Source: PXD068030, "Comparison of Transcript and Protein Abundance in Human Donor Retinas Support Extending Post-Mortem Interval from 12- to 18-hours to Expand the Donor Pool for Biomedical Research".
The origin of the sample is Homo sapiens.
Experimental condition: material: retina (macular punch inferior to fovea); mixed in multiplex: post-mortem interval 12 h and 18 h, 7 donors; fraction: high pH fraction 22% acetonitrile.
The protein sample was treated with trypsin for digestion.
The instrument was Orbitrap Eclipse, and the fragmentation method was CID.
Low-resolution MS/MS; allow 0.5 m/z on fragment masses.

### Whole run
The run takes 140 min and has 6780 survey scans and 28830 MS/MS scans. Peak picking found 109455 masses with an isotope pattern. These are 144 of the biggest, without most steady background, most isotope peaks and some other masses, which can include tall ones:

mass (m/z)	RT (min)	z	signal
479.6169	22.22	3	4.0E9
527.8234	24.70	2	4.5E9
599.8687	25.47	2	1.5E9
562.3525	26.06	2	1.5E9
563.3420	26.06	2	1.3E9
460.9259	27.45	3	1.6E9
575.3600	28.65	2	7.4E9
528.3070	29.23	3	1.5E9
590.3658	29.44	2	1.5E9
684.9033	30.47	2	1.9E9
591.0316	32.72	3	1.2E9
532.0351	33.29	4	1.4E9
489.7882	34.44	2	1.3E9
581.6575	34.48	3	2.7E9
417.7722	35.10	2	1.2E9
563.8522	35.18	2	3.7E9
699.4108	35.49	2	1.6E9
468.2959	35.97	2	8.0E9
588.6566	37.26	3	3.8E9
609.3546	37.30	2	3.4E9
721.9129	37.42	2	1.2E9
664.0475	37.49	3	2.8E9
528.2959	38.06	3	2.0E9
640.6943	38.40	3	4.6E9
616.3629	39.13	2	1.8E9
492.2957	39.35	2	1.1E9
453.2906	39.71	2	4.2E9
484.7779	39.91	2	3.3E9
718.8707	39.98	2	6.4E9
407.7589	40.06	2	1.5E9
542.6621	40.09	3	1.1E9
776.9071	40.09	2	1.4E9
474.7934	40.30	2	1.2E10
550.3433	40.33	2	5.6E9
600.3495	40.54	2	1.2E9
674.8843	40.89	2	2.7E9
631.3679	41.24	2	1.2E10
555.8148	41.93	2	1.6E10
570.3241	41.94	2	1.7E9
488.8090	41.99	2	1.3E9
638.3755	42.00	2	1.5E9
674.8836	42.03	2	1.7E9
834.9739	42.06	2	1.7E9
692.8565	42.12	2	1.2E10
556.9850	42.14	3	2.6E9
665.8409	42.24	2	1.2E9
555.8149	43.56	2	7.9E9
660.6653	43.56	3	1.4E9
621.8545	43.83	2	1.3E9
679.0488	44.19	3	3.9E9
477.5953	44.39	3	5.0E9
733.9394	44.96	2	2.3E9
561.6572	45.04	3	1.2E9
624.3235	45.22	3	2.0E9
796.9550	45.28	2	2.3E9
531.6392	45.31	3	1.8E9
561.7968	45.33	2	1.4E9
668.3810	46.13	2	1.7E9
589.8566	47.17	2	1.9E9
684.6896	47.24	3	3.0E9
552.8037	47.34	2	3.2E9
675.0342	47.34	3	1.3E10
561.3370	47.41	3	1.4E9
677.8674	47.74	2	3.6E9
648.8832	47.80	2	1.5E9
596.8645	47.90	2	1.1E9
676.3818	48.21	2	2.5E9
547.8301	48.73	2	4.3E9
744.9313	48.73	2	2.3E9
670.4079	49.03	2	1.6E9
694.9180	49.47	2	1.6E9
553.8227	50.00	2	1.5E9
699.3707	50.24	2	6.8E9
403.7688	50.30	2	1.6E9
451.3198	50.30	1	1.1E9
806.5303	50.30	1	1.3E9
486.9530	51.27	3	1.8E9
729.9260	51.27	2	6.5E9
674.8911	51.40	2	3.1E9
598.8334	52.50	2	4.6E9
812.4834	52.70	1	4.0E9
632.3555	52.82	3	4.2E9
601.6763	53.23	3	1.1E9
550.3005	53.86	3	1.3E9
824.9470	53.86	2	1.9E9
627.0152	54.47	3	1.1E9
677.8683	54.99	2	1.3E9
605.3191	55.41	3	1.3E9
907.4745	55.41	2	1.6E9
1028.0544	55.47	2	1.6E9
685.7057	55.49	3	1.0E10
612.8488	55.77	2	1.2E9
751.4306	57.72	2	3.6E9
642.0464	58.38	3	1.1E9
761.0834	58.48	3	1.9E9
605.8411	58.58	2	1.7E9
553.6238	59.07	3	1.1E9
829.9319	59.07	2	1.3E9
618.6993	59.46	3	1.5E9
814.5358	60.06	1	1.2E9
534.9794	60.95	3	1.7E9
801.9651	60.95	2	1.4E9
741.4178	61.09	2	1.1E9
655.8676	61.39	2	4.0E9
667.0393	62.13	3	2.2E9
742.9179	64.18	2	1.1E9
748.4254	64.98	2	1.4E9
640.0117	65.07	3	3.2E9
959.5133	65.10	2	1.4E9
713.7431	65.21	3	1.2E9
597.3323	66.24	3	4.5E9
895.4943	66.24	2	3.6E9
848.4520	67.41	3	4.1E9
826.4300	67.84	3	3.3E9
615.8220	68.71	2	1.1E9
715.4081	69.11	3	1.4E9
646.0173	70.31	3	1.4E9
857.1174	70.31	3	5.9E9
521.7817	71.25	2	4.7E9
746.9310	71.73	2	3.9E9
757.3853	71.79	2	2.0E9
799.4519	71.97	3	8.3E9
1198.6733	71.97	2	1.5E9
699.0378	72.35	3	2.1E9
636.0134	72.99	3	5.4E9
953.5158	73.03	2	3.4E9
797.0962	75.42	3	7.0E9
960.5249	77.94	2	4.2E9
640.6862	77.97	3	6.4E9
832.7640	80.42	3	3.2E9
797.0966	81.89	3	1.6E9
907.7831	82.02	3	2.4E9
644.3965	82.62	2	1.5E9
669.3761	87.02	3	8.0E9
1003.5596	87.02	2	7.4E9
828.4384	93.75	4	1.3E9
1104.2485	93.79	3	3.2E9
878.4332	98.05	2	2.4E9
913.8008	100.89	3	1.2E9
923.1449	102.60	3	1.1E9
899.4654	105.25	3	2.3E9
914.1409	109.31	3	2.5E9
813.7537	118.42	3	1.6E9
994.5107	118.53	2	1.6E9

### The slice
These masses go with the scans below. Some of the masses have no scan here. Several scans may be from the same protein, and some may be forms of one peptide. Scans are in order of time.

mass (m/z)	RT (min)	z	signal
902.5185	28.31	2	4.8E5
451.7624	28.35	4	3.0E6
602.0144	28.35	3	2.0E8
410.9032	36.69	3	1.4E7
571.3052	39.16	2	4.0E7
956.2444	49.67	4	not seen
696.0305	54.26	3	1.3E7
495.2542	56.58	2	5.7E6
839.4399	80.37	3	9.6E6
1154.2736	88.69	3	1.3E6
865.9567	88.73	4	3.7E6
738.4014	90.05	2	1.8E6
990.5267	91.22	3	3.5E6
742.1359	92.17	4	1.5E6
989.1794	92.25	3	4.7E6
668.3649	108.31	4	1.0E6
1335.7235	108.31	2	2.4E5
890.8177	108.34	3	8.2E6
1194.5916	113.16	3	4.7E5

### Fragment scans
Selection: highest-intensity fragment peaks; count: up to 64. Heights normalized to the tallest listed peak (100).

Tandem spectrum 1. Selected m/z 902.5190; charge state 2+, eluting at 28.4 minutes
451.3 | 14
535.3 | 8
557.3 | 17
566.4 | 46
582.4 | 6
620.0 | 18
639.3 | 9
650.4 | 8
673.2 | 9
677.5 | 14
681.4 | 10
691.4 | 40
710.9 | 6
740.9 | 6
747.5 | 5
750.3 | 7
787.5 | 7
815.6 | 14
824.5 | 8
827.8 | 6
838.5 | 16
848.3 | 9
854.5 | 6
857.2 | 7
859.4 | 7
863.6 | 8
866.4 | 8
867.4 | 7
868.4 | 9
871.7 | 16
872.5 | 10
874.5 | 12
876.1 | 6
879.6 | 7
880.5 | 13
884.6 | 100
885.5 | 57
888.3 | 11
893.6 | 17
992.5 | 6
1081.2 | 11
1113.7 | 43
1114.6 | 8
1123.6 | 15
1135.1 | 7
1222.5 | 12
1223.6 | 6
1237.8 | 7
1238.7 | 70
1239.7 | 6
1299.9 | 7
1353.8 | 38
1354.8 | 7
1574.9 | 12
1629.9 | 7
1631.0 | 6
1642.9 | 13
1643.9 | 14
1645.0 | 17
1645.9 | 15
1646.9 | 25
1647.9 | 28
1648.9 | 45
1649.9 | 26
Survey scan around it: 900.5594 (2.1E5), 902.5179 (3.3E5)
Peak assignments: {"451.3": "y1", "566.4": "y2", "681.4": "y3", "1113.7": "y4", "557.3": "y4^2", "1299.9": "y6", "650.4": "y6^2", "691.4": "b4", "1123.6": "b5", "1238.7": "b6", "620.0": "b6^2", "1353.8": "b7", "677.5": "b7^2", "893.6": "prec-H2O^2", "1114.6": "y4 iso1", "1239.7": "b6 iso1", "1354.8": "b7 iso1"}
Call: (+304.21)-AEADK(+304.21)N(+0.98)DK(+304.21) (confidence 0.98)
From: Heat shock protein HSP 90-beta (HSP90AB1, P08238) (or a close relative)

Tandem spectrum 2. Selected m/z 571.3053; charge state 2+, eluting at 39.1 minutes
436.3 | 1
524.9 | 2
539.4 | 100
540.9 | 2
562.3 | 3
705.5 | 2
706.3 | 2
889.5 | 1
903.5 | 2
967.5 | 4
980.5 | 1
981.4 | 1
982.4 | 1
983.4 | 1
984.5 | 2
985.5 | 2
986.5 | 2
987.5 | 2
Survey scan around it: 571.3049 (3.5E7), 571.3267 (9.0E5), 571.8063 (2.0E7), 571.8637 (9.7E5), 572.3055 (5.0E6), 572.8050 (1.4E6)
Peak assignments: {"705.5": "b4", "967.5": "b6", "562.3": "prec-H2O^2"}
Call: (+304.21)-MGLVM(+15.99)DR (confidence 0.90)
From: Heterogeneous nuclear ribonucleoprotein M (HNRNPM, P52272)

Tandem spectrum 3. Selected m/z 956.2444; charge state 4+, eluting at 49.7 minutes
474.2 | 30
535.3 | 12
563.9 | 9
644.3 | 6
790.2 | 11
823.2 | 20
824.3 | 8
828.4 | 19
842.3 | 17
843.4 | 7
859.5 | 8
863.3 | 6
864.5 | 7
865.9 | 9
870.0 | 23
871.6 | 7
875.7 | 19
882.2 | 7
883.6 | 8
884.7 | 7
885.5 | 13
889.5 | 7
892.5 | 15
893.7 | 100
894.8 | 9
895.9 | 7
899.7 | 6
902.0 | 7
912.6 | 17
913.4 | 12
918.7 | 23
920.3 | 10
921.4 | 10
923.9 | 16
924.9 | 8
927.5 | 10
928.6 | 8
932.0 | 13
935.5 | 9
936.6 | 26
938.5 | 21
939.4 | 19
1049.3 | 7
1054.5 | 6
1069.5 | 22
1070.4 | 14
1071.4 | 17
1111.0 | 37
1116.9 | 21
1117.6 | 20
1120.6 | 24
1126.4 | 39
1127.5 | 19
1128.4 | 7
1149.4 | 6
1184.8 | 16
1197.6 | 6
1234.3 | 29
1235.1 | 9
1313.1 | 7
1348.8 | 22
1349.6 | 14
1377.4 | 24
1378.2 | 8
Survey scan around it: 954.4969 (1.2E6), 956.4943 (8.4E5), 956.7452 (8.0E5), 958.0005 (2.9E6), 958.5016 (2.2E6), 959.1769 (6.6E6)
Peak assignments: {"474.2": "y4", "644.3": "y6", "828.4": "y8", "885.5": "y9", "1069.5": "y11", "535.3": "y11^2", "1126.4": "y12", "563.9": "y12^2", "1197.6": "y13", "936.6": "b14^2", "1120.6": "b18^2", "1184.8": "b20^2", "1234.3": "b21^2", "1313.1": "b23^2", "1348.8": "b24^2", "1377.4": "b25^2", "1070.4": "y11 iso1", "1127.5": "y12 iso1"}
Call: (+304.21)-GPSGPP(+15.99)GPDGNK(+304.21)GEP(+15.99)GVVGAVGTAGPSGPSGLP(+15.99)GER (confidence 0.65)
From: Collagen alpha-2(I) chain (COL1A2, P08123), if the peptide is right

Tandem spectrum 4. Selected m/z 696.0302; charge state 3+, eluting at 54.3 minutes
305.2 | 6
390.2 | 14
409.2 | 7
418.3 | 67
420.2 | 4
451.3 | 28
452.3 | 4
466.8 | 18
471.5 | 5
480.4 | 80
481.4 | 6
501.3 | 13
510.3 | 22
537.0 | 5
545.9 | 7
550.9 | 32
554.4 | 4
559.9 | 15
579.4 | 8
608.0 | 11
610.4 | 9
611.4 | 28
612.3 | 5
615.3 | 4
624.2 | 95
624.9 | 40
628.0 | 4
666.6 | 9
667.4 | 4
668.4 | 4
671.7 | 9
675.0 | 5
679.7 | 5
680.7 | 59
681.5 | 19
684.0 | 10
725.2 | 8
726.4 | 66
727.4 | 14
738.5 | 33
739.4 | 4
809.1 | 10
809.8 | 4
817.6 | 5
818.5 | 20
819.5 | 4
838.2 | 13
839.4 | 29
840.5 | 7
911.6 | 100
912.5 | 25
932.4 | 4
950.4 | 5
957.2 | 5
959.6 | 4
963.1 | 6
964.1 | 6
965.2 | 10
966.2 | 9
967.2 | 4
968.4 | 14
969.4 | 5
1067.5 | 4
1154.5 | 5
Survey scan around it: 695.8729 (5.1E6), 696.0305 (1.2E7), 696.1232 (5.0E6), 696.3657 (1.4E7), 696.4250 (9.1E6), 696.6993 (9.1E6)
Peak assignments: {"451.3": "y1", "611.4": "y2", "726.4": "y3", "839.4": "y4", "420.2": "y4^2", "968.4": "y5", "1067.5": "y6", "1154.5": "y7", "409.2": "b4^2", "932.4": "b5", "466.8": "b5^2", "510.3": "b6^2", "559.9": "b7^2", "624.2": "b8^2", "680.7": "b9^2", "738.5": "b10^2", "818.5": "b11^2", "950.4": "y5-H2O", "501.3": "b6-H2O^2", "550.9": "b7-H2O^2", "615.3": "b8-H2O^2", "452.3": "y1 iso1", "612.3": "y2 iso1", "727.4": "y3 iso1", "840.5": "y4 iso1", "969.4": "y5 iso1"}
Call: (+304.21)-VFEHDSVELN(+0.98)C(+57.02)K(+304.21) (confidence 0.98)
From: S-formylglutathione hydrolase (ESD, P10768)

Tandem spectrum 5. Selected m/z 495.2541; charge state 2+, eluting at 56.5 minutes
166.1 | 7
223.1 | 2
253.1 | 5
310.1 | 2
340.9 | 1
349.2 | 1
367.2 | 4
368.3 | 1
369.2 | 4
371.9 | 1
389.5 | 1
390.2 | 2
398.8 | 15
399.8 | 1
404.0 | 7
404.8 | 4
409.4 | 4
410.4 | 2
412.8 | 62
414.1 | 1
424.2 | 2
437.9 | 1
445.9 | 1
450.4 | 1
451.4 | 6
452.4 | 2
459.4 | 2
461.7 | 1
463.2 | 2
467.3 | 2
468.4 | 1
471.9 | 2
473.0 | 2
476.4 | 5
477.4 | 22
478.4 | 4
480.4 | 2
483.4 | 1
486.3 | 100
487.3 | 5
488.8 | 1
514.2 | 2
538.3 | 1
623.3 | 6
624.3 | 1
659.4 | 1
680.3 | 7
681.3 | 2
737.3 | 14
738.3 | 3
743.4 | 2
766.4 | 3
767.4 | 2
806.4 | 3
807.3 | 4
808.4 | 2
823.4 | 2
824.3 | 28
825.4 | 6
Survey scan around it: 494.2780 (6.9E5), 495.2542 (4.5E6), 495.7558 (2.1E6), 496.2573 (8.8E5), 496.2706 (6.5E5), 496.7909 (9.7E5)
Peak assignments: {"166.1": "y1", "253.1": "y2", "310.1": "y3", "367.2": "y4", "514.2": "y5", "623.3": "b3", "680.3": "b4", "737.3": "b5", "824.3": "b6", "806.4": "b6-H2O", "807.3": "b6-NH3", "486.3": "prec-H2O^2", "624.3": "b3 iso1", "681.3": "b4 iso1", "738.3": "b5 iso1", "808.4": "b6-NH3 iso1", "825.4": "b6 iso1"}
Call: (+304.21)-GNFGGSF (confidence 0.99)
From: Heterogeneous nuclear ribonucleoprotein M (HNRNPM, P52272)

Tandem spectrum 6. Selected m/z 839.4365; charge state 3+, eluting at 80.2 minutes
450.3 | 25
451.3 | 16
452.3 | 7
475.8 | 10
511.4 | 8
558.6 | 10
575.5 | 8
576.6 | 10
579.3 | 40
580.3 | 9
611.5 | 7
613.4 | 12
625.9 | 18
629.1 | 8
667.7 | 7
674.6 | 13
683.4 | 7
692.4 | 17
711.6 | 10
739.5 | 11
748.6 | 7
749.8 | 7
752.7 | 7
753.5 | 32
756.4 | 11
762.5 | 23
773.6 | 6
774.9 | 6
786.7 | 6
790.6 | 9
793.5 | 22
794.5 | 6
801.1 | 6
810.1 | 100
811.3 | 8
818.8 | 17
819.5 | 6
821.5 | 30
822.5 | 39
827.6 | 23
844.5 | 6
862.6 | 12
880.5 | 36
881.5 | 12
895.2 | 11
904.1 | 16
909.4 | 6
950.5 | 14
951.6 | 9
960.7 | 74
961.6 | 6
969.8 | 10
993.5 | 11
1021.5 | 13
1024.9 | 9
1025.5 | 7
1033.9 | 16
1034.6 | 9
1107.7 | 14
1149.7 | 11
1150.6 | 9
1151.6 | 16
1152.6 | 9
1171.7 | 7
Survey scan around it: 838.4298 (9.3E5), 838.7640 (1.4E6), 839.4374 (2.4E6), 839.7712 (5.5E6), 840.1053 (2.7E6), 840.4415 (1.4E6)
Peak assignments: {"450.3": "y3", "579.3": "y4", "692.4": "y5", "793.5": "y6", "880.5": "y7", "993.5": "y8", "1151.6": "y10", "576.6": "y10^2", "748.6": "y13^2", "452.3": "b1", "950.5": "b5", "1021.5": "b6", "1149.7": "b7", "683.4": "b9^2", "762.5": "b11^2", "818.8": "b12^2", "862.6": "b13^2", "969.8": "b15^2", "1107.7": "b17^2", "1171.7": "b18^2", "774.9": "y14-H2O^2", "753.5": "b11-H2O^2", "810.1": "b12-H2O^2", "904.1": "b14-H2O^2", "960.7": "b15-H2O^2", "580.3": "y4 iso1", "794.5": "y6 iso1", "881.5": "y7 iso1", "951.6": "b5 iso1", "1150.6": "b7 iso1", "1152.6": "y10 iso1"}
Call: (+304.21)-FEQQLAQTDGTLSTLEFQR (confidence 0.99)
From: Charged multivesicular body protein 4a (CHMP4A, Q9BY43)

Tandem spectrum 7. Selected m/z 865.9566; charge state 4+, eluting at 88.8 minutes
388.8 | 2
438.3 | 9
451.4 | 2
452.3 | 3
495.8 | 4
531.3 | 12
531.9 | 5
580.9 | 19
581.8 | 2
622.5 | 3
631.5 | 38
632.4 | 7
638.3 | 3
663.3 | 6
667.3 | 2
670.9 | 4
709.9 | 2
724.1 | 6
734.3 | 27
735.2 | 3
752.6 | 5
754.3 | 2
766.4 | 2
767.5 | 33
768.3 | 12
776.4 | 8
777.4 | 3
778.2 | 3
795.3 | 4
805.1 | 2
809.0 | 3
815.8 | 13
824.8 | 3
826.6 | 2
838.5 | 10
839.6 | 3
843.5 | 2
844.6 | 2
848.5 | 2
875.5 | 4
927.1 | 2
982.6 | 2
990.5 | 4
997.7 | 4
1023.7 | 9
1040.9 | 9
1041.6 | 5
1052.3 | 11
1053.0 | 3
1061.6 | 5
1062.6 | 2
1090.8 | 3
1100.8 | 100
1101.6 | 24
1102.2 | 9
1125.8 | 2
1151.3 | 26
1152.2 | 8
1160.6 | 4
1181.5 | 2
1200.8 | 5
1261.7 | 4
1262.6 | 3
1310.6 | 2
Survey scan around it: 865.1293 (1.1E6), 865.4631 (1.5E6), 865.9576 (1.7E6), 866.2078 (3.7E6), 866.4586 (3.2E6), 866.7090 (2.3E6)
Peak assignments: {"767.5": "y6", "1023.7": "y18^2", "1052.3": "y19^2", "1100.8": "y20^2", "734.3": "y20^3", "1151.3": "y21^2", "1200.8": "y22^2", "663.3": "b3", "776.4": "b4", "875.5": "b5", "438.3": "b5^2", "990.5": "b6", "1061.6": "b7", "1160.6": "b8", "580.9": "b8^2", "1261.7": "b9", "631.5": "b9^2", "1040.9": "b17^2", "531.3": "b7^2 or b2-NH3", "768.3": "y6 iso1", "777.4": "b4 iso1", "1062.6": "b7 iso1", "1262.6": "b9 iso1"}
Call: (+304.21)-GWDLVDAVTPGPQPTLEQLEEGGPRPLER (confidence 0.90)
From: Inverted formin-2 (INF2, Q27J81)

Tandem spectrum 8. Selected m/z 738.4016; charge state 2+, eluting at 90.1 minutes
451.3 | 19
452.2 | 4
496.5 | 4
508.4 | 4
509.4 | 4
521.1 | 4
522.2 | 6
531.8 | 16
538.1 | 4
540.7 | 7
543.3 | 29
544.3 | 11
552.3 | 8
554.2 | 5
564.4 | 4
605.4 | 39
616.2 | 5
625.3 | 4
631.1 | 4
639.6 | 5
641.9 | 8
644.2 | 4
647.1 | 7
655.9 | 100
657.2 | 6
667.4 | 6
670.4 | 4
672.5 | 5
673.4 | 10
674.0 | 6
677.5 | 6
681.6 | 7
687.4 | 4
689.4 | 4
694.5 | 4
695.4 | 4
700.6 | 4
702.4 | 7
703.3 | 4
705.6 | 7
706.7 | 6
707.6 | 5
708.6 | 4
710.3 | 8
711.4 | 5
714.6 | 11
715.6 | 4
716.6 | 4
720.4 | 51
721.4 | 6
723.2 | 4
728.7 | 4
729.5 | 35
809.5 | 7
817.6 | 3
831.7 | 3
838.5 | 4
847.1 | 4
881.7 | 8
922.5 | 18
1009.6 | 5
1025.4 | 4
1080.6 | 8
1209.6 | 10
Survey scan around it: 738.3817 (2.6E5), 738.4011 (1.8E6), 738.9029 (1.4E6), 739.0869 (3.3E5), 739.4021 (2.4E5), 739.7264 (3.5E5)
Peak assignments: {"554.2": "y5", "710.3": "b3", "809.5": "b4", "922.5": "b5", "1009.6": "b6", "1080.6": "b7", "1209.6": "b8", "729.5": "prec-H2O^2", "711.4": "b3 iso1"}
Call: (+304.21)-EIYVISAETF (confidence 0.90)
From: ATP synthase peripheral stalk subunit b, mitochondrial (ATP5PB, P24539)

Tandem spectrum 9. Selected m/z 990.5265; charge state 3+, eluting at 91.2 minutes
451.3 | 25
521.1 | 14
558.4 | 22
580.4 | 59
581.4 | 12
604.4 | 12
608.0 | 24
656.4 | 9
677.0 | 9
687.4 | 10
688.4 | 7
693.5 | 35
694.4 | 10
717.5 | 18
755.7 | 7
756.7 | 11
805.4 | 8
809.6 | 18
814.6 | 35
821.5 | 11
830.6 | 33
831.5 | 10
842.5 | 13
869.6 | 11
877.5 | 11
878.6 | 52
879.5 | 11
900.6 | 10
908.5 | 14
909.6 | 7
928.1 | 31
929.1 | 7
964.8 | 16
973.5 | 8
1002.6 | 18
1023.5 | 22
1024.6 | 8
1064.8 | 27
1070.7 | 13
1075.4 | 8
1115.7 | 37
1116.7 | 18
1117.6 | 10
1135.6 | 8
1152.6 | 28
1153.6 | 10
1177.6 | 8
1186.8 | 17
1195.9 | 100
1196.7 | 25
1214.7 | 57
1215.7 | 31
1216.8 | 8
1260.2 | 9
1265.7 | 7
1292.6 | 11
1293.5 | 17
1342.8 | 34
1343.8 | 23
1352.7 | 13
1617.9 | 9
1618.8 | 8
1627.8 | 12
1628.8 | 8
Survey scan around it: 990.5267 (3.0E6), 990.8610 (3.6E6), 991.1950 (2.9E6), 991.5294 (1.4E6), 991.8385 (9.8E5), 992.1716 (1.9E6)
Peak assignments: {"451.3": "y1", "580.4": "y2", "693.5": "y3", "821.5": "y4", "908.5": "y5", "1023.5": "y6", "1152.6": "y7", "1265.7": "y8", "1352.7": "y9", "677.0": "y9^2", "1627.8": "y11", "814.6": "y11^2", "878.6": "y12^2", "928.1": "y13^2", "1070.7": "y16^2", "604.4": "b3", "717.5": "b4", "830.6": "b5", "1002.6": "b7", "1115.7": "b8", "1214.7": "b9", "608.0": "b9^2", "1342.8": "b10", "1617.9": "b12", "809.6": "b12^2", "1075.4": "b17^2", "1195.9": "b19^2", "1260.2": "b20^2", "1135.6": "y7-NH3", "805.4": "y11-H2O^2", "900.6": "b14-H2O^2", "869.6": "y12-H2O^2 or b6-H2O", "1186.8": "a9 or b19-H2O^2", "581.4": "y2 iso1", "694.4": "y3 iso1", "831.5": "b5 iso1", "1024.6": "y6 iso1", "1116.7": "b8 iso1", "1153.6": "y7 iso1", "1215.7": "b9 iso1", "1343.8": "b10 iso1", "1618.8": "b12 iso1", "1628.8": "y11 iso1"}
Call: (+304.21)-AVELLGDIVQN(+0.98)C(+57.02)SLEDSQIEK(+304.21) (confidence 0.95); alternatively (+304.21)-AVELLGDIVQ(+0.98)NC(+57.02)SLEDSQIEK(+304.21) (confidence 0.05)
The peaks do not settle the modification site.
From: Cytochrome b-c1 complex subunit 1, mitochondrial (UQCRC1, P31930)

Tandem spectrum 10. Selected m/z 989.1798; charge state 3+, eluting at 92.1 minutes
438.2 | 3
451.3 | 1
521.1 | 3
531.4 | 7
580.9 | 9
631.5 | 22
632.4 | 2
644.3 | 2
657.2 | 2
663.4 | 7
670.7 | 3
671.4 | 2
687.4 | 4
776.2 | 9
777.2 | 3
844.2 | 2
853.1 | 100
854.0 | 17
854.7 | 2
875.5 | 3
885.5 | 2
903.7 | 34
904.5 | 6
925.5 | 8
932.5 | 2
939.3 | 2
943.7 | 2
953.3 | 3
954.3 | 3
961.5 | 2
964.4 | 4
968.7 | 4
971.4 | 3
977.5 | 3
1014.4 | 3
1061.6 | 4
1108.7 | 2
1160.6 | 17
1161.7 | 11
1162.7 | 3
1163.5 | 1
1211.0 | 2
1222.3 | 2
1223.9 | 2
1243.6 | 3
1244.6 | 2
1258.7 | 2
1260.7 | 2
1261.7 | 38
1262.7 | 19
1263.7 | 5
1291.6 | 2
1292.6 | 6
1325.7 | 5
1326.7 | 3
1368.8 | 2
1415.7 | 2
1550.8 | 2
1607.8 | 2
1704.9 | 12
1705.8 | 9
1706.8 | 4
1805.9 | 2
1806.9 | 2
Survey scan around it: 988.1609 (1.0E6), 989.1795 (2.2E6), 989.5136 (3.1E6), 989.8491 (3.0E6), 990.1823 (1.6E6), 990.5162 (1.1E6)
Compared with scan 7, this peptide measures about 495.28 Da lighter. Shared peaks include that scan's b5, b7, b8, b8^2, b9 and b9^2. Moved by the same mass, divided by the ion's charge: that scan's y18^2 to 776.2 (y14^2 here), y20^2 to 853.1 (y16^2 here), y21^2 to 903.7 (y17^2 here), y22^2 to 953.3 (y18^2 here).
Peak assignments: {"644.3": "y6", "885.5": "y8", "1014.4": "y9", "1325.7": "y12", "1550.8": "y14", "776.2": "y14^2", "1607.8": "y15", "1704.9": "y16", "853.1": "y16^2", "1805.9": "y17", "903.7": "y17^2", "953.3": "y18^2", "875.5": "b5", "1061.6": "b7", "1160.6": "b8", "580.9": "b8^2", "1261.7": "b9", "631.5": "b9^2", "1415.7": "b11", "1262.7": "b9 iso1", "1326.7": "y12 iso1", "1705.8": "y16 iso1", "1806.9": "y17 iso1"}
Call: (+304.21)-GWDLVDAVTPGPQPTLEQLEEGGPR (confidence 0.99)
From: Inverted formin-2 (INF2, Q27J81)

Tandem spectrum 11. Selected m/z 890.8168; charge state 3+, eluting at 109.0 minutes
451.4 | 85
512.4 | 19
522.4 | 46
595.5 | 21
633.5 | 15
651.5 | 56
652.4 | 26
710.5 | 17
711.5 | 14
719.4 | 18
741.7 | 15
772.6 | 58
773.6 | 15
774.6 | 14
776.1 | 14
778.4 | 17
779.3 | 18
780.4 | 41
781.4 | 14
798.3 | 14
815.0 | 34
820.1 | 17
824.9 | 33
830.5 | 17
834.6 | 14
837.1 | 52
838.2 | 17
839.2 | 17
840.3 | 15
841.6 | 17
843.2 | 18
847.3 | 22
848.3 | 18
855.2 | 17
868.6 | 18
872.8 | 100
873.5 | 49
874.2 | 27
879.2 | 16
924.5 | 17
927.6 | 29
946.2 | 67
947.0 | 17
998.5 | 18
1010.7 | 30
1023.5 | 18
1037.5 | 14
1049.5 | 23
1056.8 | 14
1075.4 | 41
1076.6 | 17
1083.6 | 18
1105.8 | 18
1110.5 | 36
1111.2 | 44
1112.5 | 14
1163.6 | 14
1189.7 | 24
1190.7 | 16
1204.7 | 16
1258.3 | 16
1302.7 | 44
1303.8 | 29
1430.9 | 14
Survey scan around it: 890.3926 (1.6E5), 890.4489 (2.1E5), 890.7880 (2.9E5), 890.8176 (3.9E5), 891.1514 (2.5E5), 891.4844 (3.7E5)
Peak assignments: {"451.4": "y1", "522.4": "y2", "651.5": "y3", "780.4": "y4", "927.6": "y5", "998.5": "y6", "741.7": "y10^2", "798.3": "y11^2", "1076.6": "b7", "1189.7": "b8", "1302.7": "b9", "1430.9": "b10", "772.6": "b11^2", "837.1": "b12^2", "872.8": "b13^2", "946.2": "b14^2", "1010.7": "b15^2", "1075.4": "b16^2", "1110.5": "b17^2", "830.5": "b5-H2O", "652.4": "y3 iso1", "781.4": "y4 iso1", "1190.7": "b8 iso1", "1303.8": "b9 iso1"}
Call: (+304.21)-DLEDADLLIQLEAFEEAK(+304.21) (confidence 0.99)
From: Inverted formin-2 (INF2, Q27J81)

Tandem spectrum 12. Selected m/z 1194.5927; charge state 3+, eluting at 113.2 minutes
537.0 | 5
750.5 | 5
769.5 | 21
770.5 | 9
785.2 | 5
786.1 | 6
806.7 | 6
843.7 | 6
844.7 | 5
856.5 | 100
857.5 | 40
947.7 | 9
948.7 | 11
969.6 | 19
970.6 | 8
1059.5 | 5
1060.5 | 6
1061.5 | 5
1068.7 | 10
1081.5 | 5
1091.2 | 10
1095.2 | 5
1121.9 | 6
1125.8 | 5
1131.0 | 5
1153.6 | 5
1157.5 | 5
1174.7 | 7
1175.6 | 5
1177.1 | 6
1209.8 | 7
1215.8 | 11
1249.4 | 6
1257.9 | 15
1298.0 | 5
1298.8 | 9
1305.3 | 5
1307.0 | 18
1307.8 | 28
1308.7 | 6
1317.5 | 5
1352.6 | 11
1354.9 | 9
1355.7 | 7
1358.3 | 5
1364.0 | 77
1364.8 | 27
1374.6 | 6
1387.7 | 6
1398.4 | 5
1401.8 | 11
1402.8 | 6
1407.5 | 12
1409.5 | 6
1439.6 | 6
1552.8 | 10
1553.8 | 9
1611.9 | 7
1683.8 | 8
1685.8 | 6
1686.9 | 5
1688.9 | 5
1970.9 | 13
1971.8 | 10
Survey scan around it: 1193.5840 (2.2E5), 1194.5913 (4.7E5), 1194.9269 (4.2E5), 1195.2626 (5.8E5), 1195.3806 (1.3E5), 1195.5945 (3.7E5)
Peak assignments: {"769.5": "y7", "856.5": "y8", "969.6": "y9", "1068.7": "y10", "1215.8": "y11", "1401.8": "y13", "1611.9": "y15", "806.7": "y15^2", "1060.5": "b8", "1352.6": "b10", "1439.6": "b11", "1552.8": "b12", "1683.8": "b13", "1970.9": "b16", "1091.2": "b18^2", "1257.9": "b21^2", "1307.0": "b22^2", "1364.0": "b23^2", "1407.5": "b24^2", "1354.9": "b23-H2O^2", "1398.4": "b24-H2O^2", "770.5": "y7 iso1", "857.5": "y8 iso1", "970.6": "y9 iso1", "1061.5": "b8 iso1", "1402.8": "y13 iso1", "1553.8": "b12 iso1", "1971.8": "b16 iso1"}
Call: (+304.21)-DSGPN(+0.98)GQVEYSIMDGDPLGEFVISPVEGVLR (confidence 0.75)
From: Cadherin-23 (CDH23, Q9H251), if the peptide is right

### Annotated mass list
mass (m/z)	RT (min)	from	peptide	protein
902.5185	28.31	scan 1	(+304.21)-AEADK(+304.21)N(+0.98)DK(+304.21)	HSP90AB1 (or a close relative)
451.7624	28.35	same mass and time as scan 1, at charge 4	(+304.21)-AEADK(+304.21)N(+0.98)DK(+304.21)	HSP90AB1 (or a close relative)
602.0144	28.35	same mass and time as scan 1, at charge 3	(+304.21)-AEADK(+304.21)N(+0.98)DK(+304.21)	HSP90AB1 (or a close relative)
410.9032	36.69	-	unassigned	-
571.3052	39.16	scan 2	(+304.21)-MGLVM(+15.99)DR	HNRNPM
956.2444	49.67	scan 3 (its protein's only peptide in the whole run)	(+304.21)-GPSGPP(+15.99)GPDGNK(+304.21)GEP(+15.99)GVVGAVGTAGPSGPSGLP(+15.99)GER (uncertain)	COL1A2, if the peptide is right (rests on one peptide)
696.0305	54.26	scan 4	(+304.21)-VFEHDSVELN(+0.98)C(+57.02)K(+304.21)	ESD
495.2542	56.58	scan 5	(+304.21)-GNFGGSF	HNRNPM
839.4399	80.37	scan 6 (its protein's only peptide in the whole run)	(+304.21)-FEQQLAQTDGTLSTLEFQR	CHMP4A (rests on one peptide)
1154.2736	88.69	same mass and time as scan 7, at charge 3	(+304.21)-GWDLVDAVTPGPQPTLEQLEEGGPRPLER	INF2
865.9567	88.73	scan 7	(+304.21)-GWDLVDAVTPGPQPTLEQLEEGGPRPLER	INF2
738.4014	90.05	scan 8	(+304.21)-EIYVISAETF	ATP5PB
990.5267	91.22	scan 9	(+304.21)-AVELLGDIVQN(+0.98)C(+57.02)SLEDSQIEK(+304.21) (site uncertain)	UQCRC1
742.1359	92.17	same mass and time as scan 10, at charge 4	(+304.21)-GWDLVDAVTPGPQPTLEQLEEGGPR	INF2
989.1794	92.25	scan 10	(+304.21)-GWDLVDAVTPGPQPTLEQLEEGGPR	INF2
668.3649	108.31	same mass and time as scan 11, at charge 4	(+304.21)-DLEDADLLIQLEAFEEAK(+304.21)	INF2
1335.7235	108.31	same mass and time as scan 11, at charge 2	(+304.21)-DLEDADLLIQLEAFEEAK(+304.21)	INF2
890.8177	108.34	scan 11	(+304.21)-DLEDADLLIQLEAFEEAK(+304.21)	INF2
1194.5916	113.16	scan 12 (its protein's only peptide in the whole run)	(+304.21)-DSGPN(+0.98)GQVEYSIMDGDPLGEFVISPVEGVLR (uncertain)	CDH23, if the peptide is right (rests on one peptide)

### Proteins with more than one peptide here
- Scans 2 and 5: 2 peptides of Heterogeneous nuclear ribonucleoprotein M (HNRNPM, P52272). These scans cover residues 437-443 and 628-634 of its 730 residues.
- Scans 7, 10 and 11: 3 peptides of Inverted formin-2 (INF2, Q27J81). These scans cover residues 235-252 and 1046-1074 of its 1249 residues.